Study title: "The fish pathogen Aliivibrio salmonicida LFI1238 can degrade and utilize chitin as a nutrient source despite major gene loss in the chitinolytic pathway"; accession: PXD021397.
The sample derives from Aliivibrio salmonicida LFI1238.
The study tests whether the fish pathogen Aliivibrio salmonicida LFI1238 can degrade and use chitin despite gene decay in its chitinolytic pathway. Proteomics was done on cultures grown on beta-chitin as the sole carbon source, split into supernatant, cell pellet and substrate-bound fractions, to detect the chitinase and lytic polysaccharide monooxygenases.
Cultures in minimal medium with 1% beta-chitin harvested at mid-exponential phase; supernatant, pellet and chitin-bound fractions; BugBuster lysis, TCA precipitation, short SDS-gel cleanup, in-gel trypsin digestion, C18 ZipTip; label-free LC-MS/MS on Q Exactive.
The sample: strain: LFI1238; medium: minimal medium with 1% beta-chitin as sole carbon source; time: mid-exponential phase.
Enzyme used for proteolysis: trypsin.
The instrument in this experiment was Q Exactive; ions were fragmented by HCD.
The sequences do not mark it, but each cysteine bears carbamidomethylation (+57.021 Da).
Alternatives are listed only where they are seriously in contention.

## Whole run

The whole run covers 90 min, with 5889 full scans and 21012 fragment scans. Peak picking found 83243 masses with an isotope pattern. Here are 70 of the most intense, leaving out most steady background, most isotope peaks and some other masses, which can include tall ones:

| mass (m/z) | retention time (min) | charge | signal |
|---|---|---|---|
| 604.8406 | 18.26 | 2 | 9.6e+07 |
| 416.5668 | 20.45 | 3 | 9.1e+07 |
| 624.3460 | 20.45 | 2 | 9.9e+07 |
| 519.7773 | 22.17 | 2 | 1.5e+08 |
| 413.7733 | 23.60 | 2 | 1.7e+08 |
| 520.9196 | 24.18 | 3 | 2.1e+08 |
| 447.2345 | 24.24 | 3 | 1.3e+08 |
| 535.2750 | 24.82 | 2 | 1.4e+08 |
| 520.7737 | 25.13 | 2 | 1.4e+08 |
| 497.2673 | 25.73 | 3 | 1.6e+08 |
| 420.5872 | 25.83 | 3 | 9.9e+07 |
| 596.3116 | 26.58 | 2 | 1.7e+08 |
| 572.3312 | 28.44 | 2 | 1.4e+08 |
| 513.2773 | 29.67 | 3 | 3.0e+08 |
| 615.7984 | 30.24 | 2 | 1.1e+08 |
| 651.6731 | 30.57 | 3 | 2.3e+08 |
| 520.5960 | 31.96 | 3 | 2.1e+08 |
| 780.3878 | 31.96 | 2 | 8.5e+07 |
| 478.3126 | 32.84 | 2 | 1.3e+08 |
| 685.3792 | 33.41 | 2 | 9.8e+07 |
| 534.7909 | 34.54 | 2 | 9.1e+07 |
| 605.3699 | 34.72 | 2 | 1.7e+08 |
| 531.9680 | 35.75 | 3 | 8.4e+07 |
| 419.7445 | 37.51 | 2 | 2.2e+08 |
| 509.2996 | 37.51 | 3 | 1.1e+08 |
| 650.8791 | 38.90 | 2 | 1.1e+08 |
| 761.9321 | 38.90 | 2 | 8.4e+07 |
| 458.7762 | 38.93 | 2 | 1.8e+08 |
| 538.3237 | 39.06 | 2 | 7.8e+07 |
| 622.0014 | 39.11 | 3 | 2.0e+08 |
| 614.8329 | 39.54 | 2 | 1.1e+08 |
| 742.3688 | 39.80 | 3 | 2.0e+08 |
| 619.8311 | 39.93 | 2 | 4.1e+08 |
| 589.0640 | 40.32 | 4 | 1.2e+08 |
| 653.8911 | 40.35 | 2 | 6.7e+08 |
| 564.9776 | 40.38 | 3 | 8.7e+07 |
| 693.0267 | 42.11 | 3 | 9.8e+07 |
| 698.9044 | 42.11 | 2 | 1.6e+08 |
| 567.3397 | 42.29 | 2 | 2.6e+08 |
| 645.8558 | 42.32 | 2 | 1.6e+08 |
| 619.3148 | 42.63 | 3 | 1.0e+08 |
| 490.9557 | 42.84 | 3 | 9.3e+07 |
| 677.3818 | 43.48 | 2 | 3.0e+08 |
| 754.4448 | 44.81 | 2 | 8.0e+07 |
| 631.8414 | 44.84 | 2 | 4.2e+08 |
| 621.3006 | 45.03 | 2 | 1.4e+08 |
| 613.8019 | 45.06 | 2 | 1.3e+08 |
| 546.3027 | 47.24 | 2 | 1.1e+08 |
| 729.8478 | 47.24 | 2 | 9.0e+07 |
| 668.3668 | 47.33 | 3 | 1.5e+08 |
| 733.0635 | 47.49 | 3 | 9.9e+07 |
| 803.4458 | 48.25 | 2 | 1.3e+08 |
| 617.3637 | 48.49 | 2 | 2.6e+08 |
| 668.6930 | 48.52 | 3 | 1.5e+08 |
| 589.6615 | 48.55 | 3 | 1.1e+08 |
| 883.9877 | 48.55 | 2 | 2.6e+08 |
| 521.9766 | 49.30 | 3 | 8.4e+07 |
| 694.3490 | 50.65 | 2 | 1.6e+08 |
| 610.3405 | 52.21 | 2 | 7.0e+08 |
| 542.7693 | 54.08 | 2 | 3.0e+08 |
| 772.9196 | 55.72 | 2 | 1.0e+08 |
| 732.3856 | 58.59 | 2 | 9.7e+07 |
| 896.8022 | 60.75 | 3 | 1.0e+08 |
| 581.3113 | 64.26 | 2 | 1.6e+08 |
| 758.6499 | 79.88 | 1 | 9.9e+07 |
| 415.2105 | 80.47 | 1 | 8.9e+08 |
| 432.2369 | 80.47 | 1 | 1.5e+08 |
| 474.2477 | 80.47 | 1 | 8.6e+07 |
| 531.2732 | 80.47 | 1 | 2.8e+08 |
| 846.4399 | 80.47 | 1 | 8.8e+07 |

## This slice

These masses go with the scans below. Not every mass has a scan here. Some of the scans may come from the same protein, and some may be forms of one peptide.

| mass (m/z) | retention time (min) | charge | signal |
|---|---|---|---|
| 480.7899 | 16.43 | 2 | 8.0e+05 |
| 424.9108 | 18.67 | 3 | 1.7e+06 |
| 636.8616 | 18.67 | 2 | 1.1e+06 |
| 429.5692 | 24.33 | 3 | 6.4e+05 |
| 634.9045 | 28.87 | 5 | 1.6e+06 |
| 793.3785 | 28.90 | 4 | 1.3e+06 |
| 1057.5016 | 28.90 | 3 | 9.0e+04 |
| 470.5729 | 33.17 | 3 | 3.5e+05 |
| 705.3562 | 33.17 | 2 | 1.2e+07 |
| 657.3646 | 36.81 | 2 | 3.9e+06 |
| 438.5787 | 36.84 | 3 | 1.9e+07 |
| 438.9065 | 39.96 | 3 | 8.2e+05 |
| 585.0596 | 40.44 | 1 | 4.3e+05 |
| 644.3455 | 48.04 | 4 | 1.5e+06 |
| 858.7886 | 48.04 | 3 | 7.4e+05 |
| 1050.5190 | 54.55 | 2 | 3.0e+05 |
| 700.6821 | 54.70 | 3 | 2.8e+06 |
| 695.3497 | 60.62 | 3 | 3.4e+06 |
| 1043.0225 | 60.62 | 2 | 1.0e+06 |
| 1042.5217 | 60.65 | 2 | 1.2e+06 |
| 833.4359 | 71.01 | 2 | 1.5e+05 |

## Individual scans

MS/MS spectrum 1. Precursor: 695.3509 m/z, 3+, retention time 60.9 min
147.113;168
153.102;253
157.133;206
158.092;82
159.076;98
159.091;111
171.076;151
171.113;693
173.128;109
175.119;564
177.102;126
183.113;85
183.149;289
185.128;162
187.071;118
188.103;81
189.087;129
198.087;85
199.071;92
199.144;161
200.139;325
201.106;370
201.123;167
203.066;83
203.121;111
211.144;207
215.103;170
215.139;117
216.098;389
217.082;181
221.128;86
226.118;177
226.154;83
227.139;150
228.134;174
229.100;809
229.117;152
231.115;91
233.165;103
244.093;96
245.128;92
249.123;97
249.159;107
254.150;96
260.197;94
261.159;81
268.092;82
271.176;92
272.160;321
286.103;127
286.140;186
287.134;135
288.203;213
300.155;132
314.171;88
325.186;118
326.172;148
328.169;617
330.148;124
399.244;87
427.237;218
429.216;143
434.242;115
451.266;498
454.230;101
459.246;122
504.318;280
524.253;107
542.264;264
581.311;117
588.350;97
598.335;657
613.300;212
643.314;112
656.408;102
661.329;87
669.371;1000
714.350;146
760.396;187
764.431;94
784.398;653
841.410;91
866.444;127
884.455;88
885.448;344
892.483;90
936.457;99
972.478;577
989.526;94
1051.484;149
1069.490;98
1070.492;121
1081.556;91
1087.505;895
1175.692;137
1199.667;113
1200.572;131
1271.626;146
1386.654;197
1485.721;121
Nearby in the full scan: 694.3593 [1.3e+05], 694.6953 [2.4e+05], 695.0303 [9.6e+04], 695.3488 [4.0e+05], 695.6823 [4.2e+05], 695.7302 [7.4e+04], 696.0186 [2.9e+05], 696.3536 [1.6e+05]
Possible sequences:
- GITPMVVDAIDSTDAFYLR [near certain]
From: Pyruvate kinase (pykF, B6EM22)
Fragment annotation:
175.119 → y1
288.203 → y2
451.266 → y3
598.335 → y4
669.371 → y5
784.398 → y6
885.448 → y7
972.478 → y8
1087.505 → y9
1271.626 → y11
1386.654 → y12
1485.721 → y13
171.113 → b2
272.160 → b3
884.455 → b9
158.092 → y1-NH3
271.176 → y2-NH3
434.242 → y3-NH3
1069.490 → y9-H2O
153.102 → b2-H2O
254.150 → b3-H2O
581.311 → b6-H2O
866.444 → b9-H2O
157.133 → AI-CO internal
159.076 → DA-CO internal
171.076 → ST-H2O internal
185.128 → AI internal
187.071 → DA internal
189.087 → ST internal
199.071 → TD-H2O internal
199.144 → VV internal
201.106 → PM-CO internal
201.123 → ID-CO internal
203.066 → DS internal
203.121 → MV-CO internal
215.103 → VD internal
215.139 → IT internal
217.082 → TD internal
229.100 → PM internal
229.117 → ID internal
231.115 → MV internal
286.140 → VDA internal
300.155 → DAI internal
314.171 → VVD internal
328.169 → PMV internal
330.148 → TPM internal
427.237 → PMVV internal
429.216 → TPMV internal
542.264 → PMVVD internal
613.300 → PMVVDA internal
1070.492 → y9-H2O 13C

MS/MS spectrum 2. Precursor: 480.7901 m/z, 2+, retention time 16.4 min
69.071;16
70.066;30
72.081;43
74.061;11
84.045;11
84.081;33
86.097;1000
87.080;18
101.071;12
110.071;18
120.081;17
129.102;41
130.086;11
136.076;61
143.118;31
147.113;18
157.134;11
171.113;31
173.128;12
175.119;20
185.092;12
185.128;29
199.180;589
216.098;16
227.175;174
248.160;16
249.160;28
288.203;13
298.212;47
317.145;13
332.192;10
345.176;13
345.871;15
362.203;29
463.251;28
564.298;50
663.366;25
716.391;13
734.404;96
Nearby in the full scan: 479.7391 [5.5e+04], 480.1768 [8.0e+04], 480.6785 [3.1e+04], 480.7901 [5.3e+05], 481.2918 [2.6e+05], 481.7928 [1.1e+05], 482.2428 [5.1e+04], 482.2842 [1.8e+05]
Possible sequences:
- IIAVTTNTK [near certain]
From: Pyruvate kinase (pykF, B6EM22)
Fragment annotation:
147.113 → y1
248.160 → y2
362.203 → y3
463.251 → y4
564.298 → y5
663.366 → y6
734.404 → y7
227.175 → b2
298.212 → b3
129.102 → y1-H2O
130.086 → y1-NH3
345.176 → y3-NH3
716.391 → y7-H2O
199.180 → a2
143.118 → AV-CO internal
157.134 → IA-CO internal
171.113 → AV internal
185.128 → IA internal
216.098 → TN internal
317.145 → TTN internal
72.081 → imm. V
74.061 → imm. T
84.081 → imm. K-NH3
86.097 → imm. L/I

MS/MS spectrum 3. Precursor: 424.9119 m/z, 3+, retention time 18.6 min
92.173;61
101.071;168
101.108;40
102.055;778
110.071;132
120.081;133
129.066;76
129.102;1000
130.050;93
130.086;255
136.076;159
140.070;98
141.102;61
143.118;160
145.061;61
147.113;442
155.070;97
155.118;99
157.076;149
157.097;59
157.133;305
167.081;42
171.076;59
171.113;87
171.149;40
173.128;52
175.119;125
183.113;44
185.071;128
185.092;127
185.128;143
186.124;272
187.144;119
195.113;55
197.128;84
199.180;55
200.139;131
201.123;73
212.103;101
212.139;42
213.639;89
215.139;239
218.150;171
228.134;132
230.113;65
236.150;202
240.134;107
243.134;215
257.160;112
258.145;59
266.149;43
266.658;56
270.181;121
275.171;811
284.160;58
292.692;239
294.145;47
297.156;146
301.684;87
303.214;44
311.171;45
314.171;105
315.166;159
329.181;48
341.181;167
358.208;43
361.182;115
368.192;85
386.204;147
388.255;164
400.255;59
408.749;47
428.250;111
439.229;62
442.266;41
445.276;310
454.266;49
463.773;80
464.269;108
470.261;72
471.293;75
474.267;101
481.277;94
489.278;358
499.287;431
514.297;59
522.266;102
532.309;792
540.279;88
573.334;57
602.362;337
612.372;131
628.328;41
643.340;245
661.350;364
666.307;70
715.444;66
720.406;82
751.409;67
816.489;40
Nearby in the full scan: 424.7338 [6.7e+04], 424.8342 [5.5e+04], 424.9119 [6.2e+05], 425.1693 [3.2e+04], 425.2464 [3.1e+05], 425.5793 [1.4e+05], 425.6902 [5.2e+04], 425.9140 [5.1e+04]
Possible sequences:
- GKELALESGIGAK [near certain]
From: Pyruvate kinase (pykF, B6EM22)
Fragment annotation:
147.113 → y1
218.150 → y2
275.171 → y3
388.255 → y4
445.276 → y5
532.309 → y6
266.658 → y6++
661.350 → y7
186.124 → b2
315.166 → b3
428.250 → b4
499.287 → b5
612.372 → b6
129.102 → y1-H2O
130.086 → y1-NH3
200.139 → y2-H2O
201.123 → y2-NH3
257.160 → y3-H2O
258.145 → y3-NH3
514.297 → y6-H2O
643.340 → y7-H2O
297.156 → b3-H2O
481.277 → b5-H2O
400.255 → a4
471.293 → a5
228.134 → GIG internal
314.171 → ELA internal
442.266 → KELA internal
101.108 → imm. K
102.055 → imm. E

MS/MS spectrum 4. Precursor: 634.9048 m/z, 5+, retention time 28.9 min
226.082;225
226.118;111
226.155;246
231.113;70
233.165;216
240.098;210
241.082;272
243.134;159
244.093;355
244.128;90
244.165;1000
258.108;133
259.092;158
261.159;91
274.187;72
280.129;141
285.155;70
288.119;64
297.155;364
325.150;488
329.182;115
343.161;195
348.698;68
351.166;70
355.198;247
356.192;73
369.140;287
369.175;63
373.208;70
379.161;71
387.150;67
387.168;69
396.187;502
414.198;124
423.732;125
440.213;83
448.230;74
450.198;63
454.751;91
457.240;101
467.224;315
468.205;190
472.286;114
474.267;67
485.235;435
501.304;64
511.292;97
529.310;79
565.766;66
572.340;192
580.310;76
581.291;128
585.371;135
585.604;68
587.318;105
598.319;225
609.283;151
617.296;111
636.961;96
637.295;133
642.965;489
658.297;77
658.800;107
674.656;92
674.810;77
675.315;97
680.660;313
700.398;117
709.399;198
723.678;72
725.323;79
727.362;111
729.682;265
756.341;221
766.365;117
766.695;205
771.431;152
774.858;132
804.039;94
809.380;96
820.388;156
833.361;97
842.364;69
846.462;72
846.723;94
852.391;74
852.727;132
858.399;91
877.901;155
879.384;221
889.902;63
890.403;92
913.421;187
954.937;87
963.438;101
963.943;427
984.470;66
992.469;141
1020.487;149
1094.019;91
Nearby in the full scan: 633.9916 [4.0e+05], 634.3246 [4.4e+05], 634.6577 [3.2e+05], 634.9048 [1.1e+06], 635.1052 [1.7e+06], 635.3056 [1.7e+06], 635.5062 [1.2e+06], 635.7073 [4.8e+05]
Possible sequences:
- ENVAAIEEQFLTADKYDEEEHHAKEPK [near certain]
From: Transcription antitermination protein NusB (nusB, B6EIA0)
Fragment annotation:
244.165 → y2
373.208 → y3
501.304 → y4
572.340 → y5
709.399 → y6
846.462 → y7
423.732 → y7++
617.296 → y10++
674.810 → y11++
756.341 → y12++
820.388 → y13++
877.901 → y14++
585.604 → y14+++
913.421 → y15++
609.283 → y15+++
963.943 → y16++
642.965 → y16+++
1020.487 → y17++
680.660 → y17+++
1094.019 → y18++
729.682 → y18+++
858.399 → y21+++
244.093 → b2
343.161 → b3
414.198 → b4
485.235 → b5
598.319 → b6
727.362 → b7
984.470 → b9
226.155 → y2-H2O
355.198 → y3-H2O
954.937 → y16-H2O++
226.082 → b2-H2O
325.150 → b3-H2O
396.187 → b4-H2O
467.224 → b5-H2O
468.205 → b5-NH3
580.310 → b6-H2O
581.291 → b6-NH3
457.240 → a5
233.165 → FL-CO internal
240.098 → EQ-H2O internal
241.082 → EE-H2O internal
243.134 → IE internal
244.128 → DK internal
258.108 → EQ internal
259.092 → EE internal
261.159 → FL internal
285.155 → NVA internal
288.119 → TAD internal
329.182 → AKE internal
356.192 → NVAA internal
369.140 → EEQ-H2O internal
387.150 → EEQ internal
675.315 → y11++ 13C

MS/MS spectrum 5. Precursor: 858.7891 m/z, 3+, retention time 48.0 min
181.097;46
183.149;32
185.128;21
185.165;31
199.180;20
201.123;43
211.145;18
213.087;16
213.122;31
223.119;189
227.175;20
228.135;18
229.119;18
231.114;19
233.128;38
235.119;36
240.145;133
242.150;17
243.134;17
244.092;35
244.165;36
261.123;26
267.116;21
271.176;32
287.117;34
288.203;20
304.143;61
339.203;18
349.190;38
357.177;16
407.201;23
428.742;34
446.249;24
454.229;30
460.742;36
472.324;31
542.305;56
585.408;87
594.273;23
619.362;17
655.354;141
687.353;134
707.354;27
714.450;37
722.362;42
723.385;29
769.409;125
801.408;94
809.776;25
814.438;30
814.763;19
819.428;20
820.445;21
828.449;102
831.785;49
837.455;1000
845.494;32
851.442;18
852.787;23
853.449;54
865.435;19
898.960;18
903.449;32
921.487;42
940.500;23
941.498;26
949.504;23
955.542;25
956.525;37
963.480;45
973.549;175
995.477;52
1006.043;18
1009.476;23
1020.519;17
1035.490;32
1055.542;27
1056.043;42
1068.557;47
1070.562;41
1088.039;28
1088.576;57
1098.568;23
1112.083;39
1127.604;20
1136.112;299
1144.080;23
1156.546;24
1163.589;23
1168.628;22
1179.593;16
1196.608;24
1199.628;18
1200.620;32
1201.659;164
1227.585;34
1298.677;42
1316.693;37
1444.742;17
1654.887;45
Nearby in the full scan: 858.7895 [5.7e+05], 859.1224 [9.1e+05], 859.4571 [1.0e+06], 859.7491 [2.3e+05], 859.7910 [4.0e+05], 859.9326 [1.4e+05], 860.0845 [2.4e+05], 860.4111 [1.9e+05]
Possible sequences:
- M(ox)RPYLSRPLQDLDQMELALLR [near certain]
From: Transcription antitermination protein NusB (nusB, B6EIA0)
Fragment annotation:
288.203 → y2
472.324 → y4
585.408 → y5
714.450 → y6
845.494 → y7
973.549 → y8
1088.576 → y9
1201.659 → y10
1316.693 → y11
1444.742 → y12
1654.887 → y14
949.504 → y16++
1136.112 → y19++
809.776 → y20+++
304.143 → b2
460.742 → b7++
687.353 → b11++
801.408 → b13++
865.435 → b14++
995.477 → b16++
1144.080 → b19++
1200.620 → b20++
271.176 → y2-NH3
955.542 → y8-H2O
956.525 → y8-NH3
1070.562 → y9-H2O
1298.677 → y11-H2O
819.428 → y14-NH3++
940.500 → y16-H2O++
1127.604 → y19-NH3++
240.145 → b2-CH4SO
287.117 → b2-NH3
903.449 → b7-NH3
837.455 → precursor-CH4SO+++
852.787 → precursor-H2O+++
339.203 → PLQ internal
357.177 → LQD internal
454.229 → PLQD internal

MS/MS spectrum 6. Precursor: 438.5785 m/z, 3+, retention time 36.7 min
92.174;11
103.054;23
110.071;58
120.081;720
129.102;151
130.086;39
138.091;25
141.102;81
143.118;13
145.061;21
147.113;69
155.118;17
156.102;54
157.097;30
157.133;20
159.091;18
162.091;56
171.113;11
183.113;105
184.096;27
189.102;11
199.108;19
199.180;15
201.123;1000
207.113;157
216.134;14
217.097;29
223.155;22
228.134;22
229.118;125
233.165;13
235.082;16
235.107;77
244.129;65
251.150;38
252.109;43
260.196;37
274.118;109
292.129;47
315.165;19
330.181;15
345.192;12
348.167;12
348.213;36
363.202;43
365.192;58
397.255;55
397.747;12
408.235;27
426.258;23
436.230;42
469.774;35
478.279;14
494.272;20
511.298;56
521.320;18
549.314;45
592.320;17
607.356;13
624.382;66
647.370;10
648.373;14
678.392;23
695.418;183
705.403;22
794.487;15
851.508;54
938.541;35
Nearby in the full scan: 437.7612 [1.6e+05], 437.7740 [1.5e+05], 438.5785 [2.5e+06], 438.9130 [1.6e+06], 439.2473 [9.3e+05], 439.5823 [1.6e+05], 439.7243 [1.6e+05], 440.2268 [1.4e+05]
Possible sequences:
- DLFSGVALNHIK [near certain]
From: Transcription antitermination protein NusB (nusB, B6EIA0)
Fragment annotation:
147.113 → y1
260.196 → y2
397.255 → y3
511.298 → y4
624.382 → y5
695.418 → y6
348.213 → y6++
794.487 → y7
397.747 → y7++
851.508 → y8
426.258 → y8++
938.541 → y9
469.774 → y9++
229.118 → b2
129.102 → y1-H2O
130.086 → y1-NH3
494.272 → y4-NH3
607.356 → y5-NH3
678.392 → y6-NH3
201.123 → a2
143.118 → VA-CO internal
145.061 → SG internal
157.097 → GV internal
171.113 → VA internal
207.113 → FS-CO internal
217.097 → FS-H2O internal
223.155 → HI-CO internal
228.134 → LN internal
235.107 → FS internal
244.129 → SGV internal
251.150 → HI internal
252.109 → NH internal
274.118 → FSG-H2O internal
292.129 → FSG internal
315.165 → SGVA internal
365.192 → LNH internal
436.230 → ALNH internal
478.279 → LNHI internal
110.071 → imm. H
120.081 → imm. F

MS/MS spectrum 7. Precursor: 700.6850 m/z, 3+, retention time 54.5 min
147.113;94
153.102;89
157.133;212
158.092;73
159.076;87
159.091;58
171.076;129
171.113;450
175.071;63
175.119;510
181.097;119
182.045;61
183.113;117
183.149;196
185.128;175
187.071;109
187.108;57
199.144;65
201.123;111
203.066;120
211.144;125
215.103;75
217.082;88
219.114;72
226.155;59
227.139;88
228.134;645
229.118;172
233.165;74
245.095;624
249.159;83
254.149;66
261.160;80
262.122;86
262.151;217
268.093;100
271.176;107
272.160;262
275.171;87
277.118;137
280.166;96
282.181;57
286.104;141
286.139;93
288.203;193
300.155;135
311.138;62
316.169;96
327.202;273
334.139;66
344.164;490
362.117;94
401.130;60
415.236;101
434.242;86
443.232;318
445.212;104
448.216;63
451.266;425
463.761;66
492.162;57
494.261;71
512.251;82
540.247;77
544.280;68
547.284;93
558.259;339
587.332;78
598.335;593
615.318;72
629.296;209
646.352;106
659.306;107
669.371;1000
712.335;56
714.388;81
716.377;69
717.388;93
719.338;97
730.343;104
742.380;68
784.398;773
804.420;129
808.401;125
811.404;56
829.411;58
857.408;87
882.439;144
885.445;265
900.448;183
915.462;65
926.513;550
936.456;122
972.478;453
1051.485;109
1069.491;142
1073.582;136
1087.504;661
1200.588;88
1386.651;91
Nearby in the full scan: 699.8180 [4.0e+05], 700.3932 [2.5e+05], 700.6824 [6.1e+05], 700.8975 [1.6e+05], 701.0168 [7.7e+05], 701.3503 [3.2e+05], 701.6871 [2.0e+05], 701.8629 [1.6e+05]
Compared with scan 1, the neutral mass is about 16.00 Da heavier. Recurring here: scan 1's y3, y4, y5, y6, y7, y8, y9 and y12. Moved by the same mass: scan 1's b9 to 900.448.
Possible sequences:
- GITPM(ox)VVDAIDSTDAFYLR [near certain]
From: Pyruvate kinase (pykF, B6EM22)
Fragment annotation:
175.119 → y1
288.203 → y2
451.266 → y3
598.335 → y4
669.371 → y5
784.398 → y6
885.445 → y7
972.478 → y8
1087.504 → y9
1200.588 → y10
1386.651 → y12
171.113 → b2
272.160 → b3
615.318 → b6
714.388 → b7
829.411 → b8
900.448 → b9
158.092 → y1-NH3
271.176 → y2-NH3
434.242 → y3-NH3
1069.491 → y9-H2O
857.408 → y15-H2O++
153.102 → b2-H2O
254.149 → b3-H2O
811.404 → b8-H2O
882.439 → b9-H2O
157.133 → AI-CO internal
159.076 → DA-CO internal
175.071 → DS-CO internal
185.128 → AI internal
187.071 → DA internal
187.108 → VD-CO internal
199.144 → VV internal
201.123 → ID-CO internal
203.066 → DS internal
215.103 → VD internal
217.082 → TD internal
219.114 → AF internal
229.118 → ID internal
245.095 → PM(ox) internal
286.139 → VDA internal
300.155 → DAI internal
311.138 → FY internal
334.139 → DAF internal
344.164 → PM(ox)V internal
443.232 → PM(ox)VV internal
445.212 → TPM(ox)V internal
558.259 → PM(ox)VVD internal
629.296 → PM(ox)VVDA internal
Probably mixed in: LNVFPIEMPALR, 2+, precursor 700.39. Ions: b2 228.134, b3 327.202, y5 587.332, y6 716.377, y8 926.513, y9 1073.582

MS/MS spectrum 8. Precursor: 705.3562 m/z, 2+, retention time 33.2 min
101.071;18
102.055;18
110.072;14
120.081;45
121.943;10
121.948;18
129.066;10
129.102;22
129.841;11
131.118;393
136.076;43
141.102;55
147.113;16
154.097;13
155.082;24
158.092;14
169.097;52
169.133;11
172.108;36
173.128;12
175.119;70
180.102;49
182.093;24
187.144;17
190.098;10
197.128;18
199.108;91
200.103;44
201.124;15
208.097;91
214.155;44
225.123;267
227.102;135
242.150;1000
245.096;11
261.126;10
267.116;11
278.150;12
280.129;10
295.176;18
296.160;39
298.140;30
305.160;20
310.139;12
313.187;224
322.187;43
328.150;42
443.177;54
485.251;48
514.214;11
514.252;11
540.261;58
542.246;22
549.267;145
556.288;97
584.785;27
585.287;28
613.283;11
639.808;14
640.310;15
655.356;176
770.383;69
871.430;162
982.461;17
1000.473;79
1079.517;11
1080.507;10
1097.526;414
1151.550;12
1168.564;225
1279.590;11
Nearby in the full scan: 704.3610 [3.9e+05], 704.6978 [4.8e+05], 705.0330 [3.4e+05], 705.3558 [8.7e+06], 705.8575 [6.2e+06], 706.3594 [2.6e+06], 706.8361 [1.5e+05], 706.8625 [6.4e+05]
Possible sequences:
- LQAPETDVAYFR [near certain]
From: Transcription antitermination protein NusB (nusB, B6EIA0)
Fragment annotation:
175.119 → y1
322.187 → y2
485.251 → y3
556.288 → y4
655.356 → y5
770.383 → y6
871.430 → y7
1000.473 → y8
1097.526 → y9
549.267 → y9++
1168.564 → y10
584.785 → y10++
242.150 → b2
313.187 → b3
158.092 → y1-NH3
305.160 → y2-NH3
982.461 → y8-H2O
1079.517 → y9-H2O
1080.507 → y9-NH3
540.261 → y9-H2O++
1279.590 → y11-NH3
639.808 → y11-H2O++
225.123 → b2-NH3
295.176 → b3-H2O
296.160 → b3-NH3
214.155 → a2
141.102 → AP-CO internal
169.097 → AP internal
172.108 → QA-CO internal
199.108 → PE-CO internal
200.103 → QA internal
227.102 → PE internal
280.129 → APE-H2O internal
298.140 → APE internal
310.139 → PET-H2O internal
328.150 → PET internal
443.177 → PETD internal
542.246 → PETDV internal
613.283 → PETDVA internal
101.071 → imm. Q
102.055 → imm. E
120.081 → imm. F
136.076 → imm. Y
585.287 → y10++ 13C
640.310 → y11-H2O++ 13C

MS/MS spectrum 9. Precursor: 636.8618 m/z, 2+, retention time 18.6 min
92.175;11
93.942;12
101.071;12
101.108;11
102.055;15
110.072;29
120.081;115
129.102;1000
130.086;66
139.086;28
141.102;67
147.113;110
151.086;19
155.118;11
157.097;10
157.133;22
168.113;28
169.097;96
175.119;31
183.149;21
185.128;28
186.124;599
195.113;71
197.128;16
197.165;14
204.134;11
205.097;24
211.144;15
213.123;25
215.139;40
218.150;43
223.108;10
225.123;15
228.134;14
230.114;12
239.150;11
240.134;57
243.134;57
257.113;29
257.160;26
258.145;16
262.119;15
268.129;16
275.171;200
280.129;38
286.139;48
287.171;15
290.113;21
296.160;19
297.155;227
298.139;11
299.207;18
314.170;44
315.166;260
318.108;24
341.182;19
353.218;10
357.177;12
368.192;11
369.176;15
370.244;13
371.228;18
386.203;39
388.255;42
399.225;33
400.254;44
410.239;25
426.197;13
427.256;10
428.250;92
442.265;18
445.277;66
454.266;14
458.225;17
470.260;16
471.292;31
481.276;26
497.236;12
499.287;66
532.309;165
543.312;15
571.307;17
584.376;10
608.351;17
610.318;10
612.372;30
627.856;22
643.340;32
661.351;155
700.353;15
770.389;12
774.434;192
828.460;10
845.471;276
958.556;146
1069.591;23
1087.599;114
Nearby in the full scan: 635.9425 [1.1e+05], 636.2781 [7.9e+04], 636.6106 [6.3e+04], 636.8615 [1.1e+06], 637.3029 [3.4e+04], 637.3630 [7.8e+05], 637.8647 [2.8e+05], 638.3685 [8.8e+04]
The same neutral mass as scan 3, in a different charge state and at about the same time. Shared peaks include scan 3's b6, y1, y2, y3, y4, y5, y6 and y7.
Possible sequences:
- GKELALESGIGAK [near certain]
From: Pyruvate kinase (pykF, B6EM22)
Fragment annotation:
147.113 → y1
218.150 → y2
275.171 → y3
388.255 → y4
445.277 → y5
532.309 → y6
661.351 → y7
774.434 → y8
845.471 → y9
958.556 → y10
1087.599 → y11
608.351 → y12++
186.124 → b2
315.166 → b3
428.250 → b4
499.287 → b5
612.372 → b6
129.102 → y1-H2O
130.086 → y1-NH3
257.160 → y3-H2O
258.145 → y3-NH3
370.244 → y4-H2O
371.228 → y4-NH3
643.340 → y7-H2O
1069.591 → y11-H2O
168.113 → b2-H2O
169.097 → b2-NH3
297.155 → b3-H2O
298.139 → b3-NH3
410.239 → b4-H2O
481.276 → b5-H2O
287.171 → a3
400.254 → a4
471.292 → a5
584.376 → a6
627.856 → precursor-H2O++
157.133 → LA-CO internal
185.128 → LA internal
215.139 → EL-CO internal
225.123 → EL-H2O internal
228.134 → GIG internal
243.134 → EL internal
296.160 → ELA-H2O internal
314.170 → ELA internal
427.256 → ELAL internal
442.265 → KELA internal
101.108 → imm. K
102.055 → imm. E

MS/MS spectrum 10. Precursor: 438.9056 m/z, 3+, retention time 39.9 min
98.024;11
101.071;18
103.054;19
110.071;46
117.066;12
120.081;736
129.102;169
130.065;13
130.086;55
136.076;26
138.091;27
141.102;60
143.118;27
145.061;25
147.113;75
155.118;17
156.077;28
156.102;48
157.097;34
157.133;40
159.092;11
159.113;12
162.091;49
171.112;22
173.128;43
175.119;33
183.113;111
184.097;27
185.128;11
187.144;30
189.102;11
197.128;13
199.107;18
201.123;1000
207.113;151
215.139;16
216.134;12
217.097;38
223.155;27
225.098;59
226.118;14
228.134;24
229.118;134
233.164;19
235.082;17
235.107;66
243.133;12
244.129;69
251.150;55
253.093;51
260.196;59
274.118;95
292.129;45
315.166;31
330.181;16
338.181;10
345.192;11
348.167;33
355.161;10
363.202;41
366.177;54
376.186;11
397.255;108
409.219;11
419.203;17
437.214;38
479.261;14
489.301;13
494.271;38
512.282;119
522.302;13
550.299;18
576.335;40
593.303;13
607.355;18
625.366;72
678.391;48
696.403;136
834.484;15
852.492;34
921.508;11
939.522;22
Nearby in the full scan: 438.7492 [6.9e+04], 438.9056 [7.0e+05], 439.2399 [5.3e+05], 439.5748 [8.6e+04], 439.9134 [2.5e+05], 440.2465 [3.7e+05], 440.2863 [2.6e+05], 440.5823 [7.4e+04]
Compared with scan 6, the neutral mass is about 0.98 Da heavier. Recurring here: scan 6's b2, y1, y2 and y3. Moved by the same mass: that scan's y4 to 512.282, y5 to 625.366, y6 to 696.403, y8 to 852.492, y9 to 939.522.
Possible sequences:
- DLFSGVALN(deam)HIK [near certain]
From: Transcription antitermination protein NusB (nusB, B6EIA0)
Fragment annotation:
147.113 → y1
260.196 → y2
397.255 → y3
512.282 → y4
625.366 → y5
696.403 → y6
852.492 → y8
939.522 → y9
229.118 → b2
376.186 → b3
129.102 → y1-H2O
130.086 → y1-NH3
494.271 → y4-H2O
921.508 → y9-H2O
201.123 → a2
117.066 → SG-CO internal
143.118 → VA-CO internal
145.061 → SG internal
157.097 → GV internal
157.133 → AL-CO internal
171.112 → VA internal
185.128 → AL internal
207.113 → FS-CO internal
217.097 → FS-H2O internal
223.155 → HI-CO internal
225.098 → N(deam)H-CO internal
226.118 → SGV-H2O internal
228.134 → GVA internal
235.107 → FS internal
244.129 → SGV internal
251.150 → HI internal
253.093 → N(deam)H internal
274.118 → FSG-H2O internal
292.129 → FSG internal
315.166 → SGVA internal
366.177 → LN(deam)H internal
437.214 → ALN(deam)H internal
479.261 → LN(deam)HI internal
110.071 → imm. H
120.081 → imm. F

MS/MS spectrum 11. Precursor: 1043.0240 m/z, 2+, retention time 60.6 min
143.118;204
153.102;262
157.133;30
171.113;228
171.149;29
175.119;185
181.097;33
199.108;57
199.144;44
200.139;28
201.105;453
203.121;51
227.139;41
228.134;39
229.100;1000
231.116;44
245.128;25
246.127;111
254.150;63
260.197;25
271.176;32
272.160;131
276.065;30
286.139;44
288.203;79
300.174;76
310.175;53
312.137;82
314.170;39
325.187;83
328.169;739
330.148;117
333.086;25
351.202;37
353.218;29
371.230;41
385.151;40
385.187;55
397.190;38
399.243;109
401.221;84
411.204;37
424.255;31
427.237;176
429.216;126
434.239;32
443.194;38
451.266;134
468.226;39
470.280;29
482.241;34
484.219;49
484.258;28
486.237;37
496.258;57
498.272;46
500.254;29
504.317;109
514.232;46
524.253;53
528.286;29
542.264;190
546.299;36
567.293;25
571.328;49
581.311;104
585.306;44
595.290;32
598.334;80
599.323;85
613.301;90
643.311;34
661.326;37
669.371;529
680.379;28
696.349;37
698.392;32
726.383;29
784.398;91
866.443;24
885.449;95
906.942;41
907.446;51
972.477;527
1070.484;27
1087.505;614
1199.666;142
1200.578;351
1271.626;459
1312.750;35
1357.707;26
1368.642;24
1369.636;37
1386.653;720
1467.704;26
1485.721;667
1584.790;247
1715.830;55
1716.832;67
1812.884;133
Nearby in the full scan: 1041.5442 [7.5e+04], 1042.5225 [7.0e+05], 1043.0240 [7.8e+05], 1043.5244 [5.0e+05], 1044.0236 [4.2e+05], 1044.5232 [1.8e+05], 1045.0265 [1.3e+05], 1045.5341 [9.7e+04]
Possible sequences:
- GITPMVVDAIDSTDAFYLR at M+1 [near certain]
From: Pyruvate kinase (pykF, B6EM22)
Fragment annotation:
175.119 → y1
288.203 → y2
451.266 → y3
598.334 → y4
669.371 → y5
784.398 → y6
885.449 → y7
972.477 → y8
1087.505 → y9
1200.578 → y10
1271.626 → y11
1386.653 → y12
1485.721 → y13
1584.790 → y14
1715.830 → y15
1812.884 → y16
906.942 → y16++
171.113 → b2
272.160 → b3
500.254 → b5
599.323 → b6
698.392 → b7
271.176 → y2-NH3
434.239 → y3-NH3
1070.484 → y9-NH3
1368.642 → y12-H2O
1369.636 → y12-NH3
1467.704 → y13-H2O
153.102 → b2-H2O
254.150 → b3-H2O
351.202 → b4-H2O
482.241 → b5-H2O
581.311 → b6-H2O
680.379 → b7-H2O
866.443 → b9-H2O
143.118 → a2
571.328 → a6
171.149 → VV-CO internal
181.097 → TP-H2O internal
199.108 → TP internal
199.144 → VV internal
201.105 → PM-CO internal
203.121 → MV-CO internal
229.100 → PM internal
231.116 → MV internal
286.139 → VDA internal
312.137 → TPM-H2O internal
314.170 → VVD internal
328.169 → PMV internal
330.148 → TPM internal
427.237 → PMVV internal
429.216 → TPMV internal
542.264 → PMVVD internal
613.301 → PMVVDA internal
907.446 → y16++ 13C
1716.832 → y15 13C

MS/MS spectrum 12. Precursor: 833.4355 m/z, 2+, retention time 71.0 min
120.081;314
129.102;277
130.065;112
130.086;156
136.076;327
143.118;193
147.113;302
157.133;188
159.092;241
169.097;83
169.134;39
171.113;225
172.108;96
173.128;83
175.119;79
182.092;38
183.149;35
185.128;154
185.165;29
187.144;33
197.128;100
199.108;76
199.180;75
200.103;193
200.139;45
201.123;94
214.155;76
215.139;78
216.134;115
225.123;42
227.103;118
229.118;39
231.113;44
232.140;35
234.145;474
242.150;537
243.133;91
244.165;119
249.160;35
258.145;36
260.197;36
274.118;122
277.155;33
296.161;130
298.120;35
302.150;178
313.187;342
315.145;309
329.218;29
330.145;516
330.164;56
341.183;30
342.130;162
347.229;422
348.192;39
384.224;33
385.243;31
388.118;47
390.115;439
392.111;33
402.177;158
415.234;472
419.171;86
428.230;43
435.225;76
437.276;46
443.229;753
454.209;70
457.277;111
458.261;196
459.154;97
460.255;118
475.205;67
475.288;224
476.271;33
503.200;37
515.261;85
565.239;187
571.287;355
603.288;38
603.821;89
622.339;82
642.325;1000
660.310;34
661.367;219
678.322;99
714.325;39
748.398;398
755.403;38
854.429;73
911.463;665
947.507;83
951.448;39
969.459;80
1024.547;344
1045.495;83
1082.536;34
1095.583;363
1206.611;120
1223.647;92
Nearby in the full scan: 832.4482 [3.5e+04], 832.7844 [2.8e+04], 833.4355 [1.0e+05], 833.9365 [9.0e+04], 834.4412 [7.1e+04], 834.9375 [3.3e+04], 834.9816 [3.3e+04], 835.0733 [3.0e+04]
Possible sequences:
- (pyro)-QFALQAIYSWQISK [near certain]
From: Transcription antitermination protein NusB (nusB, B6EIA0)
Fragment annotation:
147.113 → y1
234.145 → y2
347.229 → y3
475.288 → y4
661.367 → y5
748.398 → y6
911.463 → y7
1024.547 → y8
1095.583 → y9
1223.647 → y10
330.145 → b3
443.229 → b4
571.287 → b5
642.325 → b6
755.403 → b7
129.102 → y1-H2O
130.086 → y1-NH3
216.134 → y2-H2O
329.218 → y3-H2O
457.277 → y4-H2O
458.261 → y4-NH3
1206.611 → y10-NH3
231.113 → a2
302.150 → a3
415.234 → a4
157.133 → AL-CO internal
172.108 → QA-CO internal
173.128 → IS-CO internal
185.128 → AL internal
200.103 → QA internal
201.123 → IS internal
214.155 → LQ-CO internal
242.150 → LQ internal
249.160 → IY-CO internal
274.118 → SW internal
277.155 → IY internal
313.187 → ALQ internal
315.145 → WQ internal
348.192 → AIY internal
384.224 → ALQA internal
402.177 → SWQ internal
428.230 → WQI internal
435.225 → AIYS internal
460.255 → FALQ internal
515.261 → SWQI internal
565.239 → YSWQ internal
120.081 → imm. F
136.076 → imm. Y
159.092 → imm. W

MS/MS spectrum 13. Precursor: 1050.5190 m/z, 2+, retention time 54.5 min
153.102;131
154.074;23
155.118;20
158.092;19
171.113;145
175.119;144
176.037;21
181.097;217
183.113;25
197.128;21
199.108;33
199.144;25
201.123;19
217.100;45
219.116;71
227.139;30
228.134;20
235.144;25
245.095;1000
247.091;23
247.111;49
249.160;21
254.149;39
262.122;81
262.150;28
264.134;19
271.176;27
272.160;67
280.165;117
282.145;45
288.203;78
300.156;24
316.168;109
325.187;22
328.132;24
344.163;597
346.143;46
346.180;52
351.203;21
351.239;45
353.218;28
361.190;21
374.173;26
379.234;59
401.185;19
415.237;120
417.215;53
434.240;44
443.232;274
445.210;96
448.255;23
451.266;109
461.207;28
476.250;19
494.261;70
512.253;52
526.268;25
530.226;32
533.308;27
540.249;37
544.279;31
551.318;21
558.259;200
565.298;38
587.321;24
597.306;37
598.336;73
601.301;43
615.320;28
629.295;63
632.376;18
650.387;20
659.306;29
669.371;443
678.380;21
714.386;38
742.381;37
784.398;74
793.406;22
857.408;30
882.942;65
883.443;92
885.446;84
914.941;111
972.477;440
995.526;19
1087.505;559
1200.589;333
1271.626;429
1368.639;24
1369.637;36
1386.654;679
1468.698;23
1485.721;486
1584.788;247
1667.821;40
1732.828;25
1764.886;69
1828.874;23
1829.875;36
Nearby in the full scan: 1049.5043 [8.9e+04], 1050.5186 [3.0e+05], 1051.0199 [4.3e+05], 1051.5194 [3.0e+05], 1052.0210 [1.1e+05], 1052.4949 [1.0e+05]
Same neutral mass as scan 7, at another charge and at about the same time. Recurring here: that scan's y4, y5, y6, y7, y8, y9, y10 and y12.
Possible sequences:
- GITPM(ox)VVDAIDSTDAFYLR [near certain]
From: Pyruvate kinase (pykF, B6EM22)
Fragment annotation:
175.119 → y1
288.203 → y2
451.266 → y3
598.336 → y4
669.371 → y5
784.398 → y6
885.446 → y7
972.477 → y8
1087.505 → y9
1200.589 → y10
1271.626 → y11
1386.654 → y12
1485.721 → y13
1584.788 → y14
1828.874 → y16
914.941 → y16++
171.113 → b2
272.160 → b3
615.320 → b6
714.386 → b7
158.092 → y1-NH3
271.176 → y2-NH3
434.240 → y3-NH3
1368.639 → y12-H2O
1369.637 → y12-NH3
1468.698 → y13-NH3
1667.821 → y15-CH4SO
857.408 → y15-H2O++
1764.886 → y16-CH4SO
882.942 → y16-CH4SO++
153.102 → b2-H2O
254.149 → b3-H2O
351.203 → b4-H2O
551.318 → b6-CH4SO
597.306 → b6-H2O
650.387 → b7-CH4SO
995.526 → b10-H2O
587.321 → a6
181.097 → TP-H2O internal
199.108 → TP internal
199.144 → VV internal
217.100 → PM(ox)-CO internal
219.116 → M(ox)V-CO internal
245.095 → PM(ox) internal
247.111 → M(ox)V internal
300.156 → DAI internal
328.132 → TPM(ox)-H2O internal
344.163 → PM(ox)V internal
346.143 → TPM(ox) internal
346.180 → M(ox)VV internal
443.232 → PM(ox)VV internal
445.210 → TPM(ox)V internal
461.207 → M(ox)VVD internal
558.259 → PM(ox)VVD internal
629.295 → PM(ox)VVDA internal
883.443 → y16-CH4SO++ 13C
1829.875 → y16 13C

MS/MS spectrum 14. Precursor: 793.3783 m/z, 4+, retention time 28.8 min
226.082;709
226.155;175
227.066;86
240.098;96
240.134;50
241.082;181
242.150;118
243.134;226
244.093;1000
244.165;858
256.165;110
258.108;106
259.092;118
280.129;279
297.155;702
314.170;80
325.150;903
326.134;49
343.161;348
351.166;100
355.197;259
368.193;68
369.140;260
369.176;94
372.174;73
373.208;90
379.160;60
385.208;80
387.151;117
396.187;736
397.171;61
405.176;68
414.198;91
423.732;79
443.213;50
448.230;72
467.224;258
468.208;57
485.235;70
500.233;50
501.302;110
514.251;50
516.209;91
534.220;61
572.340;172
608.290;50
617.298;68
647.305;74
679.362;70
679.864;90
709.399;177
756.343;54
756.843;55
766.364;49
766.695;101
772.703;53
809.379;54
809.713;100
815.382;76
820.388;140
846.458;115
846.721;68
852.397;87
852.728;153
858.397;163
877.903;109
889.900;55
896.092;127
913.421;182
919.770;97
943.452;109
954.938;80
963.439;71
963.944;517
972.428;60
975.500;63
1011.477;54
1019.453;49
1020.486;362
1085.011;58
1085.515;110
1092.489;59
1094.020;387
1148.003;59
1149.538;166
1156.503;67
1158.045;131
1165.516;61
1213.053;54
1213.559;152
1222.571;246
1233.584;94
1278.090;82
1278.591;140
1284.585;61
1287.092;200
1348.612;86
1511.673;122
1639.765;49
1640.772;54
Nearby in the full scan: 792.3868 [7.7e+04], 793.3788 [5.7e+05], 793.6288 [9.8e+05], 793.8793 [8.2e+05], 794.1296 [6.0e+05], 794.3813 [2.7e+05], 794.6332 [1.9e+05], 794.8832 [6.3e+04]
Same neutral mass as scan 4, in a different charge state and at about the same time. Shared peaks include that scan's y12++, y13++, y14++, y15++, y16++, y17++, y18++ and y21+++.
Possible sequences:
- ENVAAIEEQFLTADKYDEEEHHAKEPK [near certain]
From: Transcription antitermination protein NusB (nusB, B6EIA0)
Fragment annotation:
244.165 → y2
373.208 → y3
501.302 → y4
572.340 → y5
709.399 → y6
846.458 → y7
423.732 → y7++
975.500 → y8
1233.584 → y10
617.298 → y10++
1348.612 → y11
1511.673 → y12
756.343 → y12++
1639.765 → y13
820.388 → y13++
877.903 → y14++
913.421 → y15++
963.944 → y16++
1020.486 → y17++
1094.020 → y18++
1158.045 → y19++
1222.571 → y20++
815.382 → y20+++
1287.092 → y21++
858.397 → y21+++
896.092 → y22+++
919.770 → y23+++
943.452 → y24+++
244.093 → b2
343.161 → b3
414.198 → b4
485.235 → b5
226.155 → y2-H2O
355.197 → y3-H2O
242.150 → y4-H2O++
608.290 → y10-H2O++
954.938 → y16-H2O++
1011.477 → y17-H2O++
1085.011 → y18-H2O++
1085.515 → y18-NH3++
1149.538 → y19-NH3++
1213.559 → y20-H2O++
1278.090 → y21-H2O++
226.082 → b2-H2O
227.066 → b2-NH3
325.150 → b3-H2O
326.134 → b3-NH3
396.187 → b4-H2O
397.171 → b4-NH3
467.224 → b5-H2O
468.208 → b5-NH3
240.098 → EQ-H2O internal
241.082 → EE-H2O internal
243.134 → IE internal
256.165 → AAI internal
258.108 → EQ internal
259.092 → EE internal
314.170 → AIE internal
369.140 → EEQ-H2O internal
372.174 → IEE internal
385.208 → AAIE internal
387.151 → EEQ internal
405.176 → EQF internal
443.213 → AIEE internal
500.233 → IEEQ internal
534.220 → EEQF internal
756.843 → y12++ 13C
1278.591 → y21-H2O++ 13C
1640.772 → y13 13C

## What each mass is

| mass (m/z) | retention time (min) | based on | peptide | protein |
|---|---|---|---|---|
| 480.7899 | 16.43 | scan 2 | IIAVTTNTK | pykF |
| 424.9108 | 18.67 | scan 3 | GKELALESGIGAK | pykF |
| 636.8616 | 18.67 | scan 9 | GKELALESGIGAK | pykF |
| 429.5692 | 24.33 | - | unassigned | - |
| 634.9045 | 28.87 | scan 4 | ENVAAIEEQFLTADKYDEEEHHAKEPK | nusB |
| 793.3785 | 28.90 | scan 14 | ENVAAIEEQFLTADKYDEEEHHAKEPK | nusB |
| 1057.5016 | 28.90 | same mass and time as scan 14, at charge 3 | ENVAAIEEQFLTADKYDEEEHHAKEPK | nusB |
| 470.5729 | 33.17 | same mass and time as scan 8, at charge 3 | LQAPETDVAYFR | nusB |
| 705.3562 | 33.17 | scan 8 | LQAPETDVAYFR | nusB |
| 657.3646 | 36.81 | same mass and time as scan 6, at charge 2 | DLFSGVALNHIK | nusB |
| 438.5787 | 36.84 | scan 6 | DLFSGVALNHIK | nusB |
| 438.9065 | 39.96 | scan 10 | DLFSGVALN(deam)HIK | nusB |
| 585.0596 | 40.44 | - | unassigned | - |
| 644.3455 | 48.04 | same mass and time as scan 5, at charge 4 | M(ox)RPYLSRPLQDLDQMELALLR | nusB |
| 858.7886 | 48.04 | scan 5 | M(ox)RPYLSRPLQDLDQMELALLR | nusB |
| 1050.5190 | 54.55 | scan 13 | GITPM(ox)VVDAIDSTDAFYLR | pykF |
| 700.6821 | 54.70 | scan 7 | GITPM(ox)VVDAIDSTDAFYLR | pykF |
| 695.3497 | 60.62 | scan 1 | GITPMVVDAIDSTDAFYLR | pykF |
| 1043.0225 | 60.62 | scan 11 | GITPMVVDAIDSTDAFYLR at M+1 | pykF |
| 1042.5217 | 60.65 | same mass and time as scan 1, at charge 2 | GITPMVVDAIDSTDAFYLR | pykF |
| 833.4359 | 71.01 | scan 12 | (pyro)-QFALQAIYSWQISK | nusB |

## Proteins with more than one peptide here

- Scans 1, 2, 3, 7, 9, 11 and 13: 3 peptides of Pyruvate kinase (pykF, B6EM22). These scans cover residues 396-404 and 414-445 of its 470 residues.
- Scans 4, 5, 6, 8, 10, 12 and 14: 5 peptides of Transcription antitermination protein NusB (nusB, B6EIA0). These scans cover residues 15-79 and 84-104 of its 155 residues.